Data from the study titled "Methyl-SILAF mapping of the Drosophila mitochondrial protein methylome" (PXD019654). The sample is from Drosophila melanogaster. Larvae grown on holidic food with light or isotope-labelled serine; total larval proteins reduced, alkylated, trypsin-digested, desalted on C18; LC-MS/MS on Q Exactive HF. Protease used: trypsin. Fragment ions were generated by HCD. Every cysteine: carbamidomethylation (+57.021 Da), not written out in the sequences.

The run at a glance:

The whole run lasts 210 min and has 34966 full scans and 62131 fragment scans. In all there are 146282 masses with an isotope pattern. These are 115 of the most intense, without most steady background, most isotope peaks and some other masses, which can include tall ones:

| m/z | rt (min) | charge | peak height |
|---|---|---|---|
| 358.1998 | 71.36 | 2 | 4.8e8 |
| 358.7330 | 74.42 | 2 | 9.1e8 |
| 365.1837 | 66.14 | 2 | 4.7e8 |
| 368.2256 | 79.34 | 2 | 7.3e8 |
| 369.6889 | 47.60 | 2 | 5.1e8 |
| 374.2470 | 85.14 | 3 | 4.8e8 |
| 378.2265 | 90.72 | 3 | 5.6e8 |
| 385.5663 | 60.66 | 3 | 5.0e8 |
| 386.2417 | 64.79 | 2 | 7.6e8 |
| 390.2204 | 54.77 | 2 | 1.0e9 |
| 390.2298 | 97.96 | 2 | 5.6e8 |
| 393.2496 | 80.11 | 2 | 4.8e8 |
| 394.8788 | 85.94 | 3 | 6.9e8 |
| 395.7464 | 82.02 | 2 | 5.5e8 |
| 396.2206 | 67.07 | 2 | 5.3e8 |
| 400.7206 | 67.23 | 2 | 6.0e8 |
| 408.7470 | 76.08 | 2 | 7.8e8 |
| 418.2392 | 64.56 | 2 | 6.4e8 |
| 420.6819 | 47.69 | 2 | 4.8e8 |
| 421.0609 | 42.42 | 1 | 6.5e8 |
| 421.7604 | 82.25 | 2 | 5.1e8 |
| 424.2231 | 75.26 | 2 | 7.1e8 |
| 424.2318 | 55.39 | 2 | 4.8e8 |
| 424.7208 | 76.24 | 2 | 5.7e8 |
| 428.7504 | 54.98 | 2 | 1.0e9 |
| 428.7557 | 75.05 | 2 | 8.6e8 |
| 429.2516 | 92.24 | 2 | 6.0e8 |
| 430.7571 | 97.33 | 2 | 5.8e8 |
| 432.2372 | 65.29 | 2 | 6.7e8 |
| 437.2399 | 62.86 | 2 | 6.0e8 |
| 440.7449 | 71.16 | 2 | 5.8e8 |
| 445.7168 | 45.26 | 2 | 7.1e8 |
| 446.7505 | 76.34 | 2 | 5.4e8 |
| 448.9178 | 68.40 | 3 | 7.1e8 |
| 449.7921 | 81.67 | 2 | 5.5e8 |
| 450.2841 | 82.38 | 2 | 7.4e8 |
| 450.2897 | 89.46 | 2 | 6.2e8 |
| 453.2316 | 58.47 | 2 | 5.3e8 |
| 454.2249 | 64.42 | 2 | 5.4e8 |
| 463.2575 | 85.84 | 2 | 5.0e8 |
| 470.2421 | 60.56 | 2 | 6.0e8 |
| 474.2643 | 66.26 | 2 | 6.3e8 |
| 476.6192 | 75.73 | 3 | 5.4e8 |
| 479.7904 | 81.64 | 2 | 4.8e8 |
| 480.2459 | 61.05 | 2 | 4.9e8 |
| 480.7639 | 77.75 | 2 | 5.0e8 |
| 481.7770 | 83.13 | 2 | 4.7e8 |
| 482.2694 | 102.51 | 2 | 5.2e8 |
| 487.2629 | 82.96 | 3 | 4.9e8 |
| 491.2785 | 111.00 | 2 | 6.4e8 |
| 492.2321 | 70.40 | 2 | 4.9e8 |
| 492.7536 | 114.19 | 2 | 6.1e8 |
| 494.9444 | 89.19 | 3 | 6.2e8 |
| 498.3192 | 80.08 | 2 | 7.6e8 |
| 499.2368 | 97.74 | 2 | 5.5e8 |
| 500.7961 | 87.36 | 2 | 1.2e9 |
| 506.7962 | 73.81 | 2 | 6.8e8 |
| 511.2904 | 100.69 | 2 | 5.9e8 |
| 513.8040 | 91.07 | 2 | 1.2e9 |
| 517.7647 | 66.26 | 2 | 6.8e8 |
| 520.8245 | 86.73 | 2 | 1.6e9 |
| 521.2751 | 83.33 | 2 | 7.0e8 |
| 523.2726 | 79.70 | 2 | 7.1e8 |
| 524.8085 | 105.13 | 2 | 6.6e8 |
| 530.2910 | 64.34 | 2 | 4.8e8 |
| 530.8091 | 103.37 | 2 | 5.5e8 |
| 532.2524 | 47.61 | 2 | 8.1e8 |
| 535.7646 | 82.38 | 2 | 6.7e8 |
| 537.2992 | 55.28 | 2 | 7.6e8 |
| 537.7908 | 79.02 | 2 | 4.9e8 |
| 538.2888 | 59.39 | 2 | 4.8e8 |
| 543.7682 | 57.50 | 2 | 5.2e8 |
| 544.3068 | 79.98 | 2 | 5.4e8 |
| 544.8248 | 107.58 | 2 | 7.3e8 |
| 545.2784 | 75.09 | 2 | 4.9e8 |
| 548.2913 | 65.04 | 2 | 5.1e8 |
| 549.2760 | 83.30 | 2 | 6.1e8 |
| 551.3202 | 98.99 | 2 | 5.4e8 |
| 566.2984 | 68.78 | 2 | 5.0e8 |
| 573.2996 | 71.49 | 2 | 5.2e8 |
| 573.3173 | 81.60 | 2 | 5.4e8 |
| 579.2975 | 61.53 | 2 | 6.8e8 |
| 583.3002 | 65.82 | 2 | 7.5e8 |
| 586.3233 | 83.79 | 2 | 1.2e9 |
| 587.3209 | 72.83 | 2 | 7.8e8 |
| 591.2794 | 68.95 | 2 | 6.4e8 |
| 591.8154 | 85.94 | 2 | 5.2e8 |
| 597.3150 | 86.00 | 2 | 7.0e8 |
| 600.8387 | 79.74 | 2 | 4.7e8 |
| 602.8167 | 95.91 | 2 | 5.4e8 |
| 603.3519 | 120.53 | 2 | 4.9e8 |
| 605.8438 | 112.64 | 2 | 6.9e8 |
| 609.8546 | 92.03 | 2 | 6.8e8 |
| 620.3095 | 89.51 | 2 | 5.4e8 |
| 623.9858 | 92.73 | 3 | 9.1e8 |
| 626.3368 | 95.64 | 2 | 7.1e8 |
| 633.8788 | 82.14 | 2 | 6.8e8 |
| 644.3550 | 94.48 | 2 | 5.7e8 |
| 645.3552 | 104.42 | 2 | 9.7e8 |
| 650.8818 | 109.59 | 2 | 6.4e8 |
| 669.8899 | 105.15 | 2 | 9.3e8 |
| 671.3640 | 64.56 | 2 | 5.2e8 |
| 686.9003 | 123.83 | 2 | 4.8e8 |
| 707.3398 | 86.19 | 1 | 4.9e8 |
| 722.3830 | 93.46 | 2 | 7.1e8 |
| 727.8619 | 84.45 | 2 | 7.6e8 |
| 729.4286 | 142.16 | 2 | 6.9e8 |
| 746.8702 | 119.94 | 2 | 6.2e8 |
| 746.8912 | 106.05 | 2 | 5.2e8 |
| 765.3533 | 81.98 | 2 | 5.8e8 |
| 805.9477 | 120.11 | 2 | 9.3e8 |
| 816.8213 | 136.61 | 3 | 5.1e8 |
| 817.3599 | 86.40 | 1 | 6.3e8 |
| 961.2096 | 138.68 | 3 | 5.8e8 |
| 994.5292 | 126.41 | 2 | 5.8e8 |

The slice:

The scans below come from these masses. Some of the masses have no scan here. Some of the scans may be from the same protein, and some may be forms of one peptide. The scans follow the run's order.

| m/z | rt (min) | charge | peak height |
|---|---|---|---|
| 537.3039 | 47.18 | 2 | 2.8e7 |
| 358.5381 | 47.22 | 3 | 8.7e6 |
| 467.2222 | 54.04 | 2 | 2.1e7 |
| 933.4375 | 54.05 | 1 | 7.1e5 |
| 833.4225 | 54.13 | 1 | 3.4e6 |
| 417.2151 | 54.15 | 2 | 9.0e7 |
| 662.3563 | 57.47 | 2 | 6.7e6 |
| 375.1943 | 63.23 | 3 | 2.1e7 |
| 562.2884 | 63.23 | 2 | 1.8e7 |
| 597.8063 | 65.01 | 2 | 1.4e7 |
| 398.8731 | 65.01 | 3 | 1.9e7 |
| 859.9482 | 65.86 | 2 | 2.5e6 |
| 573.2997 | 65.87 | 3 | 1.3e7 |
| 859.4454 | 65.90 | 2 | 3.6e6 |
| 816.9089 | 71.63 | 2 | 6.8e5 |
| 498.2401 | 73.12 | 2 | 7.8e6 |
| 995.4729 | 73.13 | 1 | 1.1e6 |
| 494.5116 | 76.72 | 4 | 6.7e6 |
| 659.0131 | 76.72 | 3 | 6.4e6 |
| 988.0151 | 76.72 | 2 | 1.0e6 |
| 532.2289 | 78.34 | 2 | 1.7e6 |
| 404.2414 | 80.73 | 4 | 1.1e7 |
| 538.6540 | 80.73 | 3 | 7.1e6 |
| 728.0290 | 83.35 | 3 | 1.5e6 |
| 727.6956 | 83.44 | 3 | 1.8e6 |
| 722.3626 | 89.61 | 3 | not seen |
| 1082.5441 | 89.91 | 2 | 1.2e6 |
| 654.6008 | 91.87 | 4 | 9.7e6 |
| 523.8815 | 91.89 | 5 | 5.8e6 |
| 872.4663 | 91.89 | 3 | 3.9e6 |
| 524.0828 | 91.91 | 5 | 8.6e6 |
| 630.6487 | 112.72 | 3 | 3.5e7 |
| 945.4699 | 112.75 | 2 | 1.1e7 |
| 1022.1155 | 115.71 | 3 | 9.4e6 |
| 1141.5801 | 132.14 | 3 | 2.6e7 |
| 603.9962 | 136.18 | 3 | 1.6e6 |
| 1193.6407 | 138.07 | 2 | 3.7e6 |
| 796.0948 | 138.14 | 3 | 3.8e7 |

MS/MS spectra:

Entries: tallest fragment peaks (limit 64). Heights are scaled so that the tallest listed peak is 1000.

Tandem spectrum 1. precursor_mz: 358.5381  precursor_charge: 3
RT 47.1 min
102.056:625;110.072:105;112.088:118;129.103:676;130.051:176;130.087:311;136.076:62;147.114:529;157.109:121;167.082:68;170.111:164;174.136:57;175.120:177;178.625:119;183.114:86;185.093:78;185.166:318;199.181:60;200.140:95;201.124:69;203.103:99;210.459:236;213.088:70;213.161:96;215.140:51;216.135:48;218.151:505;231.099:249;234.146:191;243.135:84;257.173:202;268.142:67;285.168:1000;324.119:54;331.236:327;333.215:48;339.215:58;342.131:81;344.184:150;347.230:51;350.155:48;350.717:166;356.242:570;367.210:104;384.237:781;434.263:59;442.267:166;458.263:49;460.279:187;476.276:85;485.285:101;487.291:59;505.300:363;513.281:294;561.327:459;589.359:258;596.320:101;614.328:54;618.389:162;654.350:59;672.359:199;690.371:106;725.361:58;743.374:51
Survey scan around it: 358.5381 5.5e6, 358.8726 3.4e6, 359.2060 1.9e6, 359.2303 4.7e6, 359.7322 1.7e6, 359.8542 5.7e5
Top hit: RQVETELAK [99%]
Protein: Sphingosine-1-phosphate lyase (Sply, Q9V7Y2)
Ions assigned:
102.056,imm E
112.088,imm R-NH3
129.103,y1-H2O
130.087,y1-NH3
147.114,y1
200.140,y2-H2O
201.124,y2-NH3
203.103,internal-ET-CO
213.088,internal-ET-H2O
215.140,internal-EL-CO
218.151,y2
231.099,internal-ET
243.135,internal-EL
257.173,a2
268.142,b2-NH3
285.168,b2
331.236,y3
344.184,internal-TEL
356.242,a3
367.210,b3-NH3
384.237,b3
442.267,y4-H2O
460.279,y4
485.285,a4
513.281,b4
561.327,y5
596.320,b5-H2O
614.328,b5
672.359,y6-H2O
690.371,y6
725.361,b6-H2O
743.374,b6

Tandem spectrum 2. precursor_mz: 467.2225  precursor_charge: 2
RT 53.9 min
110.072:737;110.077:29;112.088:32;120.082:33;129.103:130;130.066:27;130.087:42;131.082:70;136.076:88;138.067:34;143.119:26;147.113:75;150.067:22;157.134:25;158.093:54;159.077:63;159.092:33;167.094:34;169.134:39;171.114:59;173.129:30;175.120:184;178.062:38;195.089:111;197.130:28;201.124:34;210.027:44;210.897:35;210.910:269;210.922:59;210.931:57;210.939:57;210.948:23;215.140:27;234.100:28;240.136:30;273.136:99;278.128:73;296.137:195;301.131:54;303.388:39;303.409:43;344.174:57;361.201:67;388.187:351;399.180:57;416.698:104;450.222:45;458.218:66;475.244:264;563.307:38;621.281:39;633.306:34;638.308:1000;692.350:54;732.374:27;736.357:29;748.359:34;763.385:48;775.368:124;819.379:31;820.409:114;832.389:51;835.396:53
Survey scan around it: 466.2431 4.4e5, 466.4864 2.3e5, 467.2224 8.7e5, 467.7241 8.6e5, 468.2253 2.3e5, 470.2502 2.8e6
Top hit: TGHYNWR [99%]
Protein: Sphingosine-1-phosphate lyase (Sply, Q9V7Y2)
Ions assigned:
110.072,imm H
112.088,imm R-NH3
131.082,a2
136.076,imm Y
158.093,y1-NH3
159.077,b2
159.092,imm W
167.094,internal-GH-CO
175.120,y1
195.089,internal-GH
273.136,internal-HY-CO
278.128,b3-H2O
296.137,b3
301.131,internal-HY
344.174,y2-NH3
361.201,y2
388.187,y5(2+)
416.698,y6(2+)
458.218,prec-H2O(2+)
475.244,y3
621.281,y4-NH3
638.308,y4
775.368,y5
832.389,y6

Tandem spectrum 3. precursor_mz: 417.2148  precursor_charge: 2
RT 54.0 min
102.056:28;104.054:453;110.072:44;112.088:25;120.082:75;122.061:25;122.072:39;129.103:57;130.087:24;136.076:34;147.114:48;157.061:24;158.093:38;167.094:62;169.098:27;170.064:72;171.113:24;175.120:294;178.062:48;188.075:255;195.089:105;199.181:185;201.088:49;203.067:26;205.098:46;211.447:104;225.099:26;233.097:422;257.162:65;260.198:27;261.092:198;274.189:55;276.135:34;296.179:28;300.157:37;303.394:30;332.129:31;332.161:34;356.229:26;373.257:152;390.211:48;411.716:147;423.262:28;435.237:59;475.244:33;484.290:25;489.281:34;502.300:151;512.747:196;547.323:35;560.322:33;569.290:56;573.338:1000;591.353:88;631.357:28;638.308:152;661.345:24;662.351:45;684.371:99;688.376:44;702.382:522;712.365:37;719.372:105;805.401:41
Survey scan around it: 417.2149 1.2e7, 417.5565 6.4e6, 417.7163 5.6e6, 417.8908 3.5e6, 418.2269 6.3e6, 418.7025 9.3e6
Top hit: MEAEVVR [99%]
Protein: Sphingosine-1-phosphate lyase (Sply, Q9V7Y2)
Ions assigned:
102.056,imm E
104.054,imm M
112.088,imm R-NH3
158.093,y1-NH3
175.120,y1
201.088,internal-EA
233.097,a2
257.162,y2-NH3
261.092,b2
274.189,y2
300.157,internal-AEV
332.129,b3
356.229,y3-NH3
373.257,y3
484.290,y4-H2O
502.300,y4
573.338,y5
684.371,y6-H2O
702.382,y6

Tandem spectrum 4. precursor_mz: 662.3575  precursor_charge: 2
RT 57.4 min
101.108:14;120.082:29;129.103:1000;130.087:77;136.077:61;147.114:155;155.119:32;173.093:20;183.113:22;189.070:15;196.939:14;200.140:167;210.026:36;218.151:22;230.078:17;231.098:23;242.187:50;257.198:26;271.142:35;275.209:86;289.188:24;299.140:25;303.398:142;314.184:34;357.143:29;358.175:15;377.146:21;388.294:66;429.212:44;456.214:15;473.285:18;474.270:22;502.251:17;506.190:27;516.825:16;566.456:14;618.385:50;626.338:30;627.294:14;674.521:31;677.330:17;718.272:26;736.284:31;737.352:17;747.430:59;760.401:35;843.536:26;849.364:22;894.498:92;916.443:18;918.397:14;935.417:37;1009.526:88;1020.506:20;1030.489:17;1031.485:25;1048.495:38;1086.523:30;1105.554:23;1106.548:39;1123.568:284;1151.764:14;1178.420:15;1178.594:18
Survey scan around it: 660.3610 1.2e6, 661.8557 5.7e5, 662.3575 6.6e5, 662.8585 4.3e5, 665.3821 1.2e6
Top hit: AKNDFETEIKK as its M+1 isotope [99%]
Protein: Sphingosine-1-phosphate lyase (Sply, Q9V7Y2)
Ions assigned:
101.108,imm K
120.082,imm F
129.103,y1-H2O
130.087,y1-NH3
147.114,y1
183.113,b2-NH3
200.140,b2
230.078,internal-ND
231.098,internal-ET
242.187,internal-IK
257.198,y2-H2O
275.209,y2
314.184,b3
358.175,internal-KND
377.146,internal-NDF
388.294,y3
429.212,b4
506.190,internal-NDFE
618.385,y5
626.338,y10(2+)
747.430,y6
894.498,y7
918.397,b8-NH3
935.417,b8
1009.526,y8
1020.506,a9
1030.489,b9-H2O
1031.485,b9-H2O isotope
1048.495,b9
1105.554,y9-H2O
1106.548,y9-NH3
1123.568,y9

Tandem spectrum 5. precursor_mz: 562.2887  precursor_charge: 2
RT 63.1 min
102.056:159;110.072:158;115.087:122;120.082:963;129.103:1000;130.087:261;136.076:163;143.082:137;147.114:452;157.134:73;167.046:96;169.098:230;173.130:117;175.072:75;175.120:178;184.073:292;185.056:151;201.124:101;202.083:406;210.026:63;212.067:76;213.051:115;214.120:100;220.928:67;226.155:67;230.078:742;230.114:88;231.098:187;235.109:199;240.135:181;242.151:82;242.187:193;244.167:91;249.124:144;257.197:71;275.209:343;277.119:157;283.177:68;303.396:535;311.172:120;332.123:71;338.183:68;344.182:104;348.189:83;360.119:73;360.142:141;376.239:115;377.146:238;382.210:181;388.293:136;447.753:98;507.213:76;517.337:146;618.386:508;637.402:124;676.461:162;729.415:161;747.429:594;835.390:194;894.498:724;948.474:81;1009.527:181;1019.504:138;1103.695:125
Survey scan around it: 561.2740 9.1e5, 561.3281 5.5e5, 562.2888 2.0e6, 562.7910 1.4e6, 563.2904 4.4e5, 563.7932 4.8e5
Top hit: NDFETEIKK [99%]
Protein: Sphingosine-1-phosphate lyase (Sply, Q9V7Y2)
Ions assigned:
102.056,imm E
120.082,imm F
129.103,y1-H2O
130.087,y1-NH3
147.114,y1
202.083,a2
212.067,b2-H2O
213.051,b2-NH3
230.078,b2
231.098,internal-ET
242.187,internal-IK
249.124,internal-FE-CO
257.197,y2-H2O
275.209,y2
277.119,internal-FE
344.182,internal-TEI
360.119,b3-NH3
360.142,internal-ETE
377.146,b3
388.293,y3
447.753,y7(2+)
507.213,internal-FETE
517.337,y4
618.386,y5
729.415,y6-H2O
747.429,y6
894.498,y7
1009.527,y8

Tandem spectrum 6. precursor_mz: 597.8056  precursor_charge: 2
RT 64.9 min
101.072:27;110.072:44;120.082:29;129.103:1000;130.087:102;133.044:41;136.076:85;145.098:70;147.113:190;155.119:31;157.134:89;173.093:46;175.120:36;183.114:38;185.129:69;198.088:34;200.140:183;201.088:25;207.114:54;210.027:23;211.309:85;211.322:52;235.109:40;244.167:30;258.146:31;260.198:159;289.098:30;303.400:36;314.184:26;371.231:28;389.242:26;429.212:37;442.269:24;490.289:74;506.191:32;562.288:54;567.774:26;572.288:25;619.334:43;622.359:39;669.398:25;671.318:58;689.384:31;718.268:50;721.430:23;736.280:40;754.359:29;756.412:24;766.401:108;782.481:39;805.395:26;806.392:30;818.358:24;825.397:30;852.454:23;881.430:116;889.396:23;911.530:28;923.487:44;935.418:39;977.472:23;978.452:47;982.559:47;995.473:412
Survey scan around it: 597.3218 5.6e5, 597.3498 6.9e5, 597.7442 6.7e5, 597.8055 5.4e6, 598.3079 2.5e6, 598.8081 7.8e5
Top hit: AKNDFETEIK [99%]
Protein: Sphingosine-1-phosphate lyase (Sply, Q9V7Y2)
Ions assigned:
120.082,imm F
129.103,y1-H2O
130.087,y1-NH3
147.113,y1
183.114,b2-NH3
200.140,b2
260.198,y2
314.184,b3
371.231,y3-H2O
389.242,y3
429.212,b4
490.289,y4
506.191,internal-NDFE
562.288,y9(2+)
619.334,y5
766.401,y6
881.430,y7
935.418,b8
978.452,y8-NH3
995.473,y8

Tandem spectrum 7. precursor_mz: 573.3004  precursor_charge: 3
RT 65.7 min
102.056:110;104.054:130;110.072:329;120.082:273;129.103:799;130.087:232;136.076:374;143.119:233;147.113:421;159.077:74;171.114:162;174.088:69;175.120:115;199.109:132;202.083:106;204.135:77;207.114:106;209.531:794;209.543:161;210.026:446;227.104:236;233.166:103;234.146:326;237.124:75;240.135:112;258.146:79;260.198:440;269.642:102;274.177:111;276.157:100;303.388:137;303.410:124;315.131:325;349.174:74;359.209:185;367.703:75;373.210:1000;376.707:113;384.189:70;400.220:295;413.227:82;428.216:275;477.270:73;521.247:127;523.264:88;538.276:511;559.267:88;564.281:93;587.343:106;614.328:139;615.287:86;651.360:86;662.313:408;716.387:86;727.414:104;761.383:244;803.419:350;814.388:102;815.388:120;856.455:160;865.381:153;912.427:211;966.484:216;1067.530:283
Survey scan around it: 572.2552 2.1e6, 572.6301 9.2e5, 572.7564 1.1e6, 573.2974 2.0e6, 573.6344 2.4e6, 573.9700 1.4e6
Top hit: KSNAHLTYSETLPEK [99%]
Protein: Sphingosine-1-phosphate lyase (Sply, Q9V7Y2)
Ions assigned:
102.056,imm E
110.072,imm H
129.103,y1-H2O
130.087,y1-NH3
136.076,imm Y
147.113,y1
199.109,b2-NH3
258.146,y2-H2O
269.642,b5(2+)
276.157,y2
367.703,b7-H2O(2+)
373.210,y3
376.707,b7(2+)
384.189,b4-NH3
521.247,b5-NH3
538.276,b5
587.343,y5
651.360,b6
716.387,y6
803.419,y7
966.484,y8
1067.530,y9

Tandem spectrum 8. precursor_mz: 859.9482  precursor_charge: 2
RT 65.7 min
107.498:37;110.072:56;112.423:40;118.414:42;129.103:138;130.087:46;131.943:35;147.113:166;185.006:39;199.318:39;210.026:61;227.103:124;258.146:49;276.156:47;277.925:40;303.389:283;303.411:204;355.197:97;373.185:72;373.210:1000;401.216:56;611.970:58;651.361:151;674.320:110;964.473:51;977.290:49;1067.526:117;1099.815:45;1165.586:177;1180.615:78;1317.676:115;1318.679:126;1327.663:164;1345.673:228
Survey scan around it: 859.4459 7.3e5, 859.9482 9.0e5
Top hit: KSNAHLTYSETLPEK as its M+1 isotope [90%]
Protein: Sphingosine-1-phosphate lyase (Sply, Q9V7Y2)
Ions assigned:
110.072,imm H
129.103,y1-H2O
130.087,y1-NH3
147.113,y1
227.103,internal-PE
258.146,y2-H2O
276.156,y2
355.197,y3-H2O
373.210,y3
401.216,b4
651.361,b6
1067.526,y9
1180.615,y10
1317.676,y11
1318.679,y11 isotope
1327.663,b12-H2O
1345.673,b12

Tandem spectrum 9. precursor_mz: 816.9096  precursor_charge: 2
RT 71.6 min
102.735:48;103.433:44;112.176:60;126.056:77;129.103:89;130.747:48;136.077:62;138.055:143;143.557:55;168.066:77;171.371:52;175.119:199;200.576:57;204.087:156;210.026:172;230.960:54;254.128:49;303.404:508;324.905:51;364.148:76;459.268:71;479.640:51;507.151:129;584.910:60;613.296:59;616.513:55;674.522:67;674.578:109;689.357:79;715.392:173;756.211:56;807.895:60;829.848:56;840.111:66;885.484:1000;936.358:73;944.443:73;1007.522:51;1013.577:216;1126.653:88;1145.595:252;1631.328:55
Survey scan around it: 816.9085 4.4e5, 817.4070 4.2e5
Top hit: SGSDCLKPVTEGINR [90%]
Protein: Sphingosine-1-phosphate lyase (Sply, Q9V7Y2)
Ions assigned:
175.119,y1
459.268,y4
507.151,b5
689.357,y6
807.895,prec-H2O(2+)
885.484,y8
944.443,b9
1013.577,y9
1126.653,y10

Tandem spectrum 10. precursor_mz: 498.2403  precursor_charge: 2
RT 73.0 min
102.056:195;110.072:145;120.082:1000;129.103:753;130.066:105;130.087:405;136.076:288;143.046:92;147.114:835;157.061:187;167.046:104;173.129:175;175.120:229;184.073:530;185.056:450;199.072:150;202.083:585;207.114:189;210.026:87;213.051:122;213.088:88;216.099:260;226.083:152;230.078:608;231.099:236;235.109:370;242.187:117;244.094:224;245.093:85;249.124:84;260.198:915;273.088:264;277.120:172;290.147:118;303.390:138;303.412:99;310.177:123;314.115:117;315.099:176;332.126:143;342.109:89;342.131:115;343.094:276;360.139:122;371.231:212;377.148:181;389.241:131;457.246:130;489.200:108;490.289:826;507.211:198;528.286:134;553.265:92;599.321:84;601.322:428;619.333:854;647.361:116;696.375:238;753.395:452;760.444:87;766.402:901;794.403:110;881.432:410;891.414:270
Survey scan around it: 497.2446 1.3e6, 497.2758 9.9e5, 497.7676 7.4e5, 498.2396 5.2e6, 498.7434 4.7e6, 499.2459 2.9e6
Against scan 5, this peptide measures about 128.10 Da lighter. Recurring here: scan 5's b2, b3 and y1. Shifted by that mass: that scan's y3 to 260.198 (y2 here), y4 to 389.241 (y3 here), y5 to 490.289 (y4 here), y6 to 619.333 (y5 here), y7 to 766.402 (y6 here).
Top hit: NDFETEIK [99%]
Protein: Sphingosine-1-phosphate lyase (Sply, Q9V7Y2)
Ions assigned:
102.056,imm E
120.082,imm F
129.103,y1-H2O
130.087,y1-NH3
147.114,y1
202.083,a2
213.051,b2-NH3
213.088,internal-ET-H2O
230.078,b2
231.099,internal-ET
242.187,y2-H2O
249.124,internal-FE-CO
260.198,y2
277.120,internal-FE
342.131,internal-ETE-H2O
360.139,internal-ETE
371.231,y3-H2O
377.148,b3
389.241,y3
490.289,y4
507.211,internal-FETE
601.322,y5-H2O
619.333,y5
766.402,y6
881.432,y7
Probably co-isolated: NEGPAAFYK/2 at m/z 498.75, with b2 244.094, y2 310.177, y3 457.246, y4 528.286, y5 599.321, y6 696.375, y7 753.395

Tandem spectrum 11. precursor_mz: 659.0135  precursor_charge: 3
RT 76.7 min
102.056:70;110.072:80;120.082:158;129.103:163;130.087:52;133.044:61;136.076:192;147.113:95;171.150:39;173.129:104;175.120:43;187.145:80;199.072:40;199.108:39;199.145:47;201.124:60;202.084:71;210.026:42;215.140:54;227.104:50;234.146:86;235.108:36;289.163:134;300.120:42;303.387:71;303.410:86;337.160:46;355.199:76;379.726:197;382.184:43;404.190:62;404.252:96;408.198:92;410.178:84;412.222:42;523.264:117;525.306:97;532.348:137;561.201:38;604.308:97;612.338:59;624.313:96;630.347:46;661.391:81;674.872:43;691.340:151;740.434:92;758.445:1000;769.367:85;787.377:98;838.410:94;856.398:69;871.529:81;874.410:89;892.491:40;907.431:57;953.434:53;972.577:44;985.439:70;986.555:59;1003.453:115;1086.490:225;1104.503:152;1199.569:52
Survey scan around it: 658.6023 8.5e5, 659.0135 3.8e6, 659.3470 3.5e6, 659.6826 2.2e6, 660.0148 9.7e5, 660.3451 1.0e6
Top hit: SNAHLTYSETLPEKGLSK [99%]
Protein: Sphingosine-1-phosphate lyase (Sply, Q9V7Y2)
Ions assigned:
102.056,imm E
110.072,imm H
129.103,y1-H2O
130.087,y1-NH3
136.076,imm Y
147.113,y1
173.129,internal-LS-CO
187.145,internal-LT-CO
199.108,internal-PE-CO
201.124,internal-LS
202.084,b2
215.140,internal-LT
227.104,internal-PE
234.146,y2
355.199,internal-PEK
379.726,y7(2+)
382.184,a4
404.252,y4
410.178,b4
412.222,internal-PEKG
523.264,b5
525.306,internal-PEKGL
532.348,y5
612.338,internal-PEKGLS
624.313,b6
661.391,y6
740.434,y7-H2O
758.445,y7
769.367,b7-H2O
787.377,b7
856.398,b8-H2O
871.529,y8
874.410,b8
972.577,y9
985.439,b9-H2O
1003.453,b9
1086.490,b10-H2O
1104.503,b10
1199.569,b11-H2O

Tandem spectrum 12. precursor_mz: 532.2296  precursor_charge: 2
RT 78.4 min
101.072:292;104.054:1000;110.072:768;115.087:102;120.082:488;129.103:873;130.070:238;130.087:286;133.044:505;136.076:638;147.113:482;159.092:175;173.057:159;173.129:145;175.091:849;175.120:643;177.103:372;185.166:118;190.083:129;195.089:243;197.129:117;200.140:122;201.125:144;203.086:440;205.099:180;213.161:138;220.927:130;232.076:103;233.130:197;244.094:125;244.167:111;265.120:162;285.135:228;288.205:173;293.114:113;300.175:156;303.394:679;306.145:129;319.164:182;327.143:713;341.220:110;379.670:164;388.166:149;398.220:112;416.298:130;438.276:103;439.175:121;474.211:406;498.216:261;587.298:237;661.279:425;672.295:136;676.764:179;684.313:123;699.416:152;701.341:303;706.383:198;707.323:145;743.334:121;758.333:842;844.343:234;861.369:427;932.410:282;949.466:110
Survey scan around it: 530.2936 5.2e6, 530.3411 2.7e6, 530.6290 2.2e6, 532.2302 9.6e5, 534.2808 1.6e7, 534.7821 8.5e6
Top hit: MACNLFHGN [99%]
Protein: Sphingosine-1-phosphate lyase (Sply, Q9V7Y2)
Ions assigned:
104.054,imm M
110.072,imm H
120.082,imm F
133.044,imm C(cam)
173.057,y2-NH3
175.091,a2
190.083,y2
203.086,b2
327.143,y3
388.166,internal-CNL
398.220,internal-LFH
474.211,y4
587.298,y5
684.313,y6-NH3
701.341,y6
844.343,y7-NH3
861.369,y7
932.410,y8

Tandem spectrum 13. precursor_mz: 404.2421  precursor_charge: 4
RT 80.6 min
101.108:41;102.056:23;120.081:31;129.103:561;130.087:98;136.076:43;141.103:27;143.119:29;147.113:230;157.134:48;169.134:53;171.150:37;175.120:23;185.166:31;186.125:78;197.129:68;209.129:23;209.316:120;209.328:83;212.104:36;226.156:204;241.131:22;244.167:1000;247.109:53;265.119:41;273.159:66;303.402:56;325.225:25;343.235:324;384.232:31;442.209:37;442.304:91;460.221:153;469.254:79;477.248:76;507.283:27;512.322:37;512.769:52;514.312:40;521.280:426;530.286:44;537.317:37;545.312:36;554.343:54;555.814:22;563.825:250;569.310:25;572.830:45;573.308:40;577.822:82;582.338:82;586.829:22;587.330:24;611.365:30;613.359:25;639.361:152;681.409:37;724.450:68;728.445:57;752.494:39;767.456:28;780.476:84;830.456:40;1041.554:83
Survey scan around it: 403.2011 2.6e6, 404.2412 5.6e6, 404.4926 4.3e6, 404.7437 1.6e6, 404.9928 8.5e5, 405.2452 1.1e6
Top hit: EYKGITRPNIVVPK [90%]
Protein: Sphingosine-1-phosphate lyase (Sply, Q9V7Y2)
Ions assigned:
101.108,imm K
102.056,a1
129.103,y1-H2O
130.087,y1-NH3
136.076,imm Y
147.113,y1
169.134,internal-VP-CO
186.125,internal-KG
197.129,internal-VP
212.104,internal-PN
226.156,y2-H2O
244.167,y2
265.119,a2
325.225,y3-H2O
343.235,y3
442.304,y4
460.221,b4-H2O
469.254,internal-TRPN
512.322,y9(2+)
521.280,b9-H2O(2+)
530.286,b9(2+)
573.308,b5-H2O
577.822,b10-H2O(2+)
586.829,b10(2+)
587.330,b10(2+) isotope
830.456,b7-H2O
1041.554,b9-H2O

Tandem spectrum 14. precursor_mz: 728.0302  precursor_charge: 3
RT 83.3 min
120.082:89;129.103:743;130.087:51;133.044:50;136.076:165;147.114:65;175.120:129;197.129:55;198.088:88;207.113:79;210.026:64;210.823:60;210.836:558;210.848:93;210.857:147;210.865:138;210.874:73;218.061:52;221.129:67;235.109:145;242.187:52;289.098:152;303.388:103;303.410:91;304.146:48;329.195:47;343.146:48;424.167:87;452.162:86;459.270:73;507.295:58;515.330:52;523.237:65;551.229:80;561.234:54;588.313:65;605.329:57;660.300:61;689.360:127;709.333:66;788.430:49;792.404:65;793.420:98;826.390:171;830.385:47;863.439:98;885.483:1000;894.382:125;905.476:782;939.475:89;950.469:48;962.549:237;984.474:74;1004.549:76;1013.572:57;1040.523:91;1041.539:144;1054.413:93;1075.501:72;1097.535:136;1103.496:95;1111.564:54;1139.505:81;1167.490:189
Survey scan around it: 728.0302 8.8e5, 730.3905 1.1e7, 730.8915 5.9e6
Top hit: M(ox)RPFSGSDCLKPVTEGINR as its M+2 isotope [99%]
Protein: Sphingosine-1-phosphate lyase (Sply, Q9V7Y2)
Ions assigned:
120.082,imm F
133.044,imm C(cam)
175.120,y1
304.146,b2
459.270,y4
507.295,y9(2+)
588.313,y5
689.360,y6
788.430,y7
830.385,b8-CH4SO
885.483,y8
894.382,b8
1013.572,y9
1054.413,b9
1103.496,b10-CH4SO
1139.505,a10
1167.490,b10

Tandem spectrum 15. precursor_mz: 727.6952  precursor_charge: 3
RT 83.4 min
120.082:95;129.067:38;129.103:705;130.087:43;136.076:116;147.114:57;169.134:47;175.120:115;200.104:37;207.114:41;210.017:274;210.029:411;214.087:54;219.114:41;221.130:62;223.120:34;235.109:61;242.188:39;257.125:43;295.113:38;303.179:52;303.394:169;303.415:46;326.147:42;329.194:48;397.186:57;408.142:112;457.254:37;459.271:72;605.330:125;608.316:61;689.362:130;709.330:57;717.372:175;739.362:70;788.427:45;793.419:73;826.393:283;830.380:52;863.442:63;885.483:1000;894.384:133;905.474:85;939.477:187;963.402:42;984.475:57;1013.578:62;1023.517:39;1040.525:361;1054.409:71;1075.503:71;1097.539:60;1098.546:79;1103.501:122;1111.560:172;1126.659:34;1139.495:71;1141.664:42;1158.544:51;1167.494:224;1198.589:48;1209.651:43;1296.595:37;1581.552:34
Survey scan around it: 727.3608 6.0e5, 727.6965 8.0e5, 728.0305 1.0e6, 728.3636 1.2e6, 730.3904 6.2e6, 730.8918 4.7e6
Top hit: M(ox)RPFSGSDCLKPVTEGINR as its M+1 isotope [90%]
Protein: Sphingosine-1-phosphate lyase (Sply, Q9V7Y2)
Ions assigned:
120.082,imm F
175.120,y1
459.271,y4
689.362,y6
788.427,y7
830.380,b8-CH4SO
885.483,y8
894.384,b8
1013.578,y9
1054.409,b9
1103.501,b10-CH4SO
1126.659,y10
1139.495,a10
1167.494,b10

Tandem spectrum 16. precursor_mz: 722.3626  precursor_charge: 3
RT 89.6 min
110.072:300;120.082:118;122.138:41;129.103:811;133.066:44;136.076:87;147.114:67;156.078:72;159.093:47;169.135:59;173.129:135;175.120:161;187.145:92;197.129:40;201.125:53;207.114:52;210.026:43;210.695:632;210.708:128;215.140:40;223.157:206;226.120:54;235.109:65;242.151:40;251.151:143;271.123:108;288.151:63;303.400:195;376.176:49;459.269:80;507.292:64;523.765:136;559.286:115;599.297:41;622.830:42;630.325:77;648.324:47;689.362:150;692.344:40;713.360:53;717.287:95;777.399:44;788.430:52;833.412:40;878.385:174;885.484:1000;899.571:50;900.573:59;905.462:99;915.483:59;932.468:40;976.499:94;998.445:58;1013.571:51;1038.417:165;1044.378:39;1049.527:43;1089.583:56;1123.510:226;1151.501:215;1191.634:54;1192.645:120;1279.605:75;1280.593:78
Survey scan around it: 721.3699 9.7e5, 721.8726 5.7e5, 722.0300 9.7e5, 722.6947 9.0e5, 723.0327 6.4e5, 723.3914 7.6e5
Top hit: MRPFSGSDCLKPVTEGINR as its M+1 isotope [99%]
Protein: Sphingosine-1-phosphate lyase (Sply, Q9V7Y2)
Ions assigned:
120.082,imm F
175.120,y1
271.123,b2-NH3
288.151,b2
459.269,y4
507.292,y9(2+)
689.362,y6
788.430,y7
878.385,b8
885.484,y8
1013.571,y9
1038.417,b9
1123.510,a10
1151.501,b10
1279.605,b11

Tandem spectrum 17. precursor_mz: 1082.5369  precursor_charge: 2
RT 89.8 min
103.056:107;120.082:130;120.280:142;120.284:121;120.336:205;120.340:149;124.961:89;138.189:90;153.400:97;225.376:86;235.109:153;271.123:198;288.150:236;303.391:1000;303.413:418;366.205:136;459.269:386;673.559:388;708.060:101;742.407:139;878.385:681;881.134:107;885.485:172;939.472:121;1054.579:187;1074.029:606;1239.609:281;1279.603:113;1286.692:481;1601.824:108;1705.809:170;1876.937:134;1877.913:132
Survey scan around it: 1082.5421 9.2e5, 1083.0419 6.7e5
Top hit: MRPFSGSDCLKPVTEGINR [60%]
Protein: Sphingosine-1-phosphate lyase (Sply, Q9V7Y2), if the peptide is right
Ions assigned:
120.082,imm F
235.109,internal-FS
271.123,b2-NH3
288.150,b2
459.269,y4
878.385,b8
885.485,y8
1074.029,prec-NH3(2+)
1279.603,b11
1286.692,y11
1705.809,b15
1876.937,y17

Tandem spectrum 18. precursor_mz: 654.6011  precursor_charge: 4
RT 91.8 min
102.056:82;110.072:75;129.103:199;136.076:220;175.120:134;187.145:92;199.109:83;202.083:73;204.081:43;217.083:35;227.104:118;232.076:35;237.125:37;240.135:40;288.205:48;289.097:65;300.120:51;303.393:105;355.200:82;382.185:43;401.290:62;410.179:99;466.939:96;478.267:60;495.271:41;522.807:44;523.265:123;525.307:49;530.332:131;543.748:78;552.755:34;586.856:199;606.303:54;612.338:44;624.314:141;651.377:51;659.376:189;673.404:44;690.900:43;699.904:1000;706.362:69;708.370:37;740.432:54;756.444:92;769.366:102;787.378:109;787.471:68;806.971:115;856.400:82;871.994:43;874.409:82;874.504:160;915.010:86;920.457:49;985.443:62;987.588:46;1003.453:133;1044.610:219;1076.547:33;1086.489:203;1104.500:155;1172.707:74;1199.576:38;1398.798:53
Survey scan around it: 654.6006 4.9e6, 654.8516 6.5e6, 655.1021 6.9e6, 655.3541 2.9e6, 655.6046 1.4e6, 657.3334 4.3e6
Compared with scan 11, this peptide measures about 640.36 Da heavier. The peaks in common include scan 11's b2, b4, b5, b6, b7, b8, b9 and b10. Shifted by that mass: scan 11's y1 to 787.471 (y6 here), y2 to 874.504 (y7 here), y4 to 1044.610 (y9 here), y5 to 1172.707 (y10 here), y7 to 1398.798 (y12 here).
Top hit: SNAHLTYSETLPEKGLSKEEILR [99%]
Protein: Sphingosine-1-phosphate lyase (Sply, Q9V7Y2)
Ions assigned:
102.056,imm E
110.072,imm H
136.076,imm Y
175.120,y1
199.109,internal-PE-CO
202.083,b2
217.083,internal-SE
227.104,internal-PE
288.205,y2
355.200,internal-PEK
382.185,a4
401.290,y3
410.179,b4
466.939,y12(3+)
495.271,a5
522.807,y9(2+)
523.265,b5
525.307,internal-PEKGL
530.332,y4
543.748,b10-H2O(2+)
552.755,b10(2+)
586.856,y10(2+)
606.303,b6-H2O
612.338,internal-PEKGLS
624.314,b6
651.377,y11(2+)
659.376,y5
690.900,y12-H2O(2+)
699.904,y12(2+)
756.444,y13(2+)
769.366,b7-H2O
787.378,b7
787.471,y6
806.971,y14(2+)
856.400,b8-H2O
874.409,b8
874.504,y7
915.010,y16(2+)
985.443,b9-H2O
987.588,y8
1003.453,b9
1044.610,y9
1086.489,b10-H2O
1104.500,b10
1172.707,y10
1199.576,b11-H2O
1398.798,y12

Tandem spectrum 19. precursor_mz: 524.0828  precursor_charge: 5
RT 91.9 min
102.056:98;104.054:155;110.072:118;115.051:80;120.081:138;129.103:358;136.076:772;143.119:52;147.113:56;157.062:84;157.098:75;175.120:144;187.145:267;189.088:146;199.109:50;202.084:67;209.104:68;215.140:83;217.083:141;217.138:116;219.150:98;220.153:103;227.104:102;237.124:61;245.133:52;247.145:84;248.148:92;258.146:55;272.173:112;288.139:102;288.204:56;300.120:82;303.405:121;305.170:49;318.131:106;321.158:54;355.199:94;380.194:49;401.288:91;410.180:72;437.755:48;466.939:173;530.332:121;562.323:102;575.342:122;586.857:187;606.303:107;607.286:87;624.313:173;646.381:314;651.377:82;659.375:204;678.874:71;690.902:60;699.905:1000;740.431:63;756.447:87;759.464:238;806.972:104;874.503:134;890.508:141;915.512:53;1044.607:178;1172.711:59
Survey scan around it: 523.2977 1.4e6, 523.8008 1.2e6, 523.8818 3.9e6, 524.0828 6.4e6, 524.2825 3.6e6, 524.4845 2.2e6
Top hit: SNAHLTYSETLPEKGLSKEEILR as its M+1 isotope [99%]
Protein: Sphingosine-1-phosphate lyase (Sply, Q9V7Y2)
Ions assigned:
102.056,imm E
110.072,imm H
136.076,imm Y
175.120,y1
187.145,internal-LT-CO
189.088,internal-SE-CO
199.109,internal-PE-CO
202.084,b2
209.104,internal-AH
215.140,internal-LT
217.083,internal-SE
227.104,internal-PE
258.146,internal-EK
288.204,y2
300.120,internal-SET-H2O
318.131,internal-SET
355.199,internal-PEK
401.288,y3
410.180,b4
437.755,y7(2+)
466.939,y12(3+)
530.332,y4
586.857,y10(2+)
606.303,b6-H2O
607.286,b6-NH3
624.313,b6
651.377,y11(2+)
659.375,y5
690.902,y12-H2O(2+)
699.905,y12(2+)
756.447,y13(2+)
806.972,y14(2+)
874.503,y7
1044.607,y9
1172.711,y10

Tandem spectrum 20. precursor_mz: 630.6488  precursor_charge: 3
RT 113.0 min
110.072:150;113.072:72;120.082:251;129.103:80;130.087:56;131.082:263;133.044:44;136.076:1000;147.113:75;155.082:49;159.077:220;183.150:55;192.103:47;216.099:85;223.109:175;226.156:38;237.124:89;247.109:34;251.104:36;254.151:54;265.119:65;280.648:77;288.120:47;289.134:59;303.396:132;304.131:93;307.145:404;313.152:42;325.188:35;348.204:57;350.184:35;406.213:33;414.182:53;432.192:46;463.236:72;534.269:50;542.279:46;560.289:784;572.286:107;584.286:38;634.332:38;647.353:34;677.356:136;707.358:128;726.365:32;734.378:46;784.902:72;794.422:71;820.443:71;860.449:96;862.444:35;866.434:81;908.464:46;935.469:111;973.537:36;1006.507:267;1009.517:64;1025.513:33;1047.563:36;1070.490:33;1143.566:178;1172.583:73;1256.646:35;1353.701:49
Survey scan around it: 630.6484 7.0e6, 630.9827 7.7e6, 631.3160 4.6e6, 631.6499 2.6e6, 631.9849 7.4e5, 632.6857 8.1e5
Top hit: ASYTNPLHADLFPGVCK [99%]
Protein: Sphingosine-1-phosphate lyase (Sply, Q9V7Y2)
Ions assigned:
110.072,imm H
120.082,imm F
129.103,y1-H2O
130.087,y1-NH3
131.082,a2
133.044,imm C(cam)
136.076,imm Y
147.113,y1
155.082,internal-PG
159.077,b2
216.099,internal-TN
223.109,internal-SY-CO
237.124,internal-YT-CO
247.109,internal-YT-H2O
251.104,internal-SY
254.151,internal-PGV
265.119,internal-YT
280.648,y5(2+)
289.134,y2-H2O
304.131,b3-H2O
307.145,y2
313.152,internal-TNP
325.188,internal-NPL
348.204,internal-PLH
406.213,y3
414.182,internal-PGVC
463.236,y4
534.269,internal-PLHAD
560.289,y5
572.286,y10(2+)
647.353,internal-PLHADL
677.356,y12(2+)
707.358,y6
734.378,y13(2+)
784.902,y14(2+)
820.443,y7
866.434,y15(2+)
935.469,y8
1006.507,y9
1070.490,b10
1143.566,y10
1256.646,y11
1353.701,y12

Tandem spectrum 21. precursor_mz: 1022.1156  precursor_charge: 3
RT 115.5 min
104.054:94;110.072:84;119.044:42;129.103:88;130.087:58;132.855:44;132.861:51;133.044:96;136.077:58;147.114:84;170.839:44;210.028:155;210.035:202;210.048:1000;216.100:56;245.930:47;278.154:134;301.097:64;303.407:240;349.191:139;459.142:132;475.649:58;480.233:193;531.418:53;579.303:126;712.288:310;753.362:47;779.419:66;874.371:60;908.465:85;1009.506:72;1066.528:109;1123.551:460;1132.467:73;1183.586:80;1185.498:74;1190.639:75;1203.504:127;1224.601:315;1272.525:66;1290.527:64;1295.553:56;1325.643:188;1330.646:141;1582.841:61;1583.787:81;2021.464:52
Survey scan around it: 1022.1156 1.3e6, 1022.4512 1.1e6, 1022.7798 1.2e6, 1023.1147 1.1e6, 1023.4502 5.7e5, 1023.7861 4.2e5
Top hit: MACNLFHGNSASCGTMTTGGTESIVMAMK [99%]
Protein: Sphingosine-1-phosphate lyase (Sply, Q9V7Y2)
Ions assigned:
104.054,imm M
110.072,imm H
129.103,y1-H2O
130.087,y1-NH3
133.044,imm C(cam)
147.114,y1
216.100,internal-TGG
278.154,y2
349.191,y3
459.142,b4-H2O
480.233,y4
579.303,y5
779.419,y7
874.371,b7
908.465,y8
1009.506,y9
1066.528,y10
1123.551,y11
1132.467,b10
1185.498,b11-H2O
1203.504,b11
1224.601,y12
1272.525,b12-H2O
1290.527,b12
1325.643,y13

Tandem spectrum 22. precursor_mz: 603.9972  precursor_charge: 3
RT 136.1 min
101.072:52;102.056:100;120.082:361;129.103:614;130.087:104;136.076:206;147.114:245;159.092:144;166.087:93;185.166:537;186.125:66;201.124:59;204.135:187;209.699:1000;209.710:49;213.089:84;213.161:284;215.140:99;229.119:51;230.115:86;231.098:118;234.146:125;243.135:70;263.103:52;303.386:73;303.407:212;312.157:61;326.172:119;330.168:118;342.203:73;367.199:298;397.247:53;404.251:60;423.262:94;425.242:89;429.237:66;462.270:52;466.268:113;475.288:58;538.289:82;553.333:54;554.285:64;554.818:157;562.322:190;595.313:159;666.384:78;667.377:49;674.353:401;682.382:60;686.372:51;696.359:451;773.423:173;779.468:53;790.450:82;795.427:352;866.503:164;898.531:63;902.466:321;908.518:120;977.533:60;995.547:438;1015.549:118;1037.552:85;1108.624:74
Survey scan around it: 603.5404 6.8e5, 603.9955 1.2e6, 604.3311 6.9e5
Top hit: GYKPDLVELVTEVYGK [99%]
Protein: Sphingosine-1-phosphate lyase (Sply, Q9V7Y2)
Ions assigned:
102.056,imm E
129.103,y1-H2O
130.087,y1-NH3
136.076,imm Y
147.114,y1
186.125,y2-H2O
204.135,y2
312.157,internal-VTE-H2O
326.172,internal-PDL
330.168,internal-VTE
342.203,internal-LVE
367.199,y3
425.242,internal-PDLV
429.237,internal-VTEV
466.268,y4
554.285,internal-PDLVE
595.313,y5
674.353,b6
696.359,y6
773.423,b7
795.427,y7
902.466,b8
908.518,y8
1015.549,b9
1037.552,y9

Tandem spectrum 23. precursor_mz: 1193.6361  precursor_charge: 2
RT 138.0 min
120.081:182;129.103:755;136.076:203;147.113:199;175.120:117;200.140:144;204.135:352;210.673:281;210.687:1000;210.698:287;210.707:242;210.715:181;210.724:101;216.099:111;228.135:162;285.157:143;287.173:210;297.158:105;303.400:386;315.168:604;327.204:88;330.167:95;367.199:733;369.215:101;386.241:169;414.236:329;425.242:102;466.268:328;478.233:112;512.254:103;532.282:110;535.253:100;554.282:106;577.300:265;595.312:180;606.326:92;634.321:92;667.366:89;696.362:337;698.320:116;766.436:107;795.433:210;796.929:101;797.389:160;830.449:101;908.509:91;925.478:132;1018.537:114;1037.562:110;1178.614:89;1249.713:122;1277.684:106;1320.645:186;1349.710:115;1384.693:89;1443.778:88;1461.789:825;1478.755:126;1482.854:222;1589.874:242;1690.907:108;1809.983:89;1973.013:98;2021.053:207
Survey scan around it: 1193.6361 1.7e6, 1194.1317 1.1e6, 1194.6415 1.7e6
Relative to scan 22, this peptide measures about 576.29 Da heavier. Shared peaks include that scan's y2, y3, y4, y5, y6, y7, y8 and y9. Moved by the same mass: scan 22's b7 to 1349.710 (b13 here), b8 to 1478.755 (b14 here).
Top hit: VSGAVYGYKPDLVELVTEVYGK [99%]
Protein: Sphingosine-1-phosphate lyase (Sply, Q9V7Y2)
Ions assigned:
129.103,y1-H2O
136.076,imm Y
147.113,y1
204.135,y2
216.099,internal-SGA
228.135,internal-GAV
287.173,a4
297.158,b4-H2O
315.168,b4
330.167,internal-VTE
367.199,y3
386.241,a5
414.236,b5
425.242,internal-PDLV
466.268,y4
512.254,internal-YGYK
554.282,internal-PDLVE
577.300,b6
595.312,y5
606.326,a7
634.321,b7
667.366,internal-PDLVEL
696.362,y6
795.433,y7
797.389,b8
908.509,y8
925.478,b9
1037.562,y9
1249.713,y11
1349.710,b13
1443.778,y13-H2O
1461.789,y13
1478.755,b14
1589.874,y14
1690.907,b16
1809.983,y16
1973.013,y17

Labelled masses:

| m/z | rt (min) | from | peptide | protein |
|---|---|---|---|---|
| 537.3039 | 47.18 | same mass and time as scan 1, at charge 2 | RQVETELAK | Sply |
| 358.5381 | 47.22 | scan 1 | RQVETELAK | Sply |
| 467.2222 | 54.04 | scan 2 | TGHYNWR | Sply |
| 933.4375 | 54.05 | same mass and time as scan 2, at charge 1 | TGHYNWR | Sply |
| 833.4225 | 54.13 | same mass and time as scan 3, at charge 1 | MEAEVVR | Sply |
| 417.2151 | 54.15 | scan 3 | MEAEVVR | Sply |
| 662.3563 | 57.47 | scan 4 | AKNDFETEIKK as its M+1 isotope | Sply |
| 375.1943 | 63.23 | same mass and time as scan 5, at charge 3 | NDFETEIKK | Sply |
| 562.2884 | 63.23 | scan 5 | NDFETEIKK | Sply |
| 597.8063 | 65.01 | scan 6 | AKNDFETEIK | Sply |
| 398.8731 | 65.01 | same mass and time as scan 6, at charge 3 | AKNDFETEIK | Sply |
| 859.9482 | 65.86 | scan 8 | KSNAHLTYSETLPEK as its M+1 isotope | Sply |
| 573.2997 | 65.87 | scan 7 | KSNAHLTYSETLPEK | Sply |
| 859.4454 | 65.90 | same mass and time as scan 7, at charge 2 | KSNAHLTYSETLPEK | Sply |
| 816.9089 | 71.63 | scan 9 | SGSDCLKPVTEGINR | Sply |
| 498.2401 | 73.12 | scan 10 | NDFETEIK | Sply |
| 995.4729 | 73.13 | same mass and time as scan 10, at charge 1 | NDFETEIK | Sply |
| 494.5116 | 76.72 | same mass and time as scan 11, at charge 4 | SNAHLTYSETLPEKGLSK | Sply |
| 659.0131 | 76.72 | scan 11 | SNAHLTYSETLPEKGLSK | Sply |
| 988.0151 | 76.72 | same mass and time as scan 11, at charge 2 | SNAHLTYSETLPEKGLSK | Sply |
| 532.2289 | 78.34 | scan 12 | MACNLFHGN | Sply |
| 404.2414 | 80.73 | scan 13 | EYKGITRPNIVVPK | Sply |
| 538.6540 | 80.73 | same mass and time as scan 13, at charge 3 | EYKGITRPNIVVPK | Sply |
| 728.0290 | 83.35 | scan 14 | M(ox)RPFSGSDCLKPVTEGINR as its M+2 isotope | Sply |
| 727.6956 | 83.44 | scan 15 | M(ox)RPFSGSDCLKPVTEGINR as its M+1 isotope | Sply |
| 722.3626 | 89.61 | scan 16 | MRPFSGSDCLKPVTEGINR as its M+1 isotope | Sply |
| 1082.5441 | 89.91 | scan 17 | MRPFSGSDCLKPVTEGINR (uncertain) | Sply, if the peptide is right |
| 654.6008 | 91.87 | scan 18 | SNAHLTYSETLPEKGLSKEEILR | Sply |
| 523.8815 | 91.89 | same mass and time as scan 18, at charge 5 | SNAHLTYSETLPEKGLSKEEILR | Sply |
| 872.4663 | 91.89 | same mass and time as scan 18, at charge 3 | SNAHLTYSETLPEKGLSKEEILR | Sply |
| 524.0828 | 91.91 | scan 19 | SNAHLTYSETLPEKGLSKEEILR as its M+1 isotope | Sply |
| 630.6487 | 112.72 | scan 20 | ASYTNPLHADLFPGVCK | Sply |
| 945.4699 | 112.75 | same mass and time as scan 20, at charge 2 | ASYTNPLHADLFPGVCK | Sply |
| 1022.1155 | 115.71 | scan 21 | MACNLFHGNSASCGTMTTGGTESIVMAMK | Sply |
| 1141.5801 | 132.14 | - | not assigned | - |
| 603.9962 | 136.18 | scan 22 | GYKPDLVELVTEVYGK | Sply |
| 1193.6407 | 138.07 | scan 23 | VSGAVYGYKPDLVELVTEVYGK | Sply |
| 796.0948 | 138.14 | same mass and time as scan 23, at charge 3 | VSGAVYGYKPDLVELVTEVYGK | Sply |

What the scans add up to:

- Scans 1, 2, 3, 4, 5, 6, 7, 8, 9, 10, 11, 12, 13, 14, 15, 16, 18, 19, 20, 21, 22 and 23: 18 peptides of Sphingosine-1-phosphate lyase (Sply, Q9V7Y2). These scans cover residues 1-19, 73-115, 123-129, 133-207 and 215-228 of its 545 residues. Scan 17 may belong here too.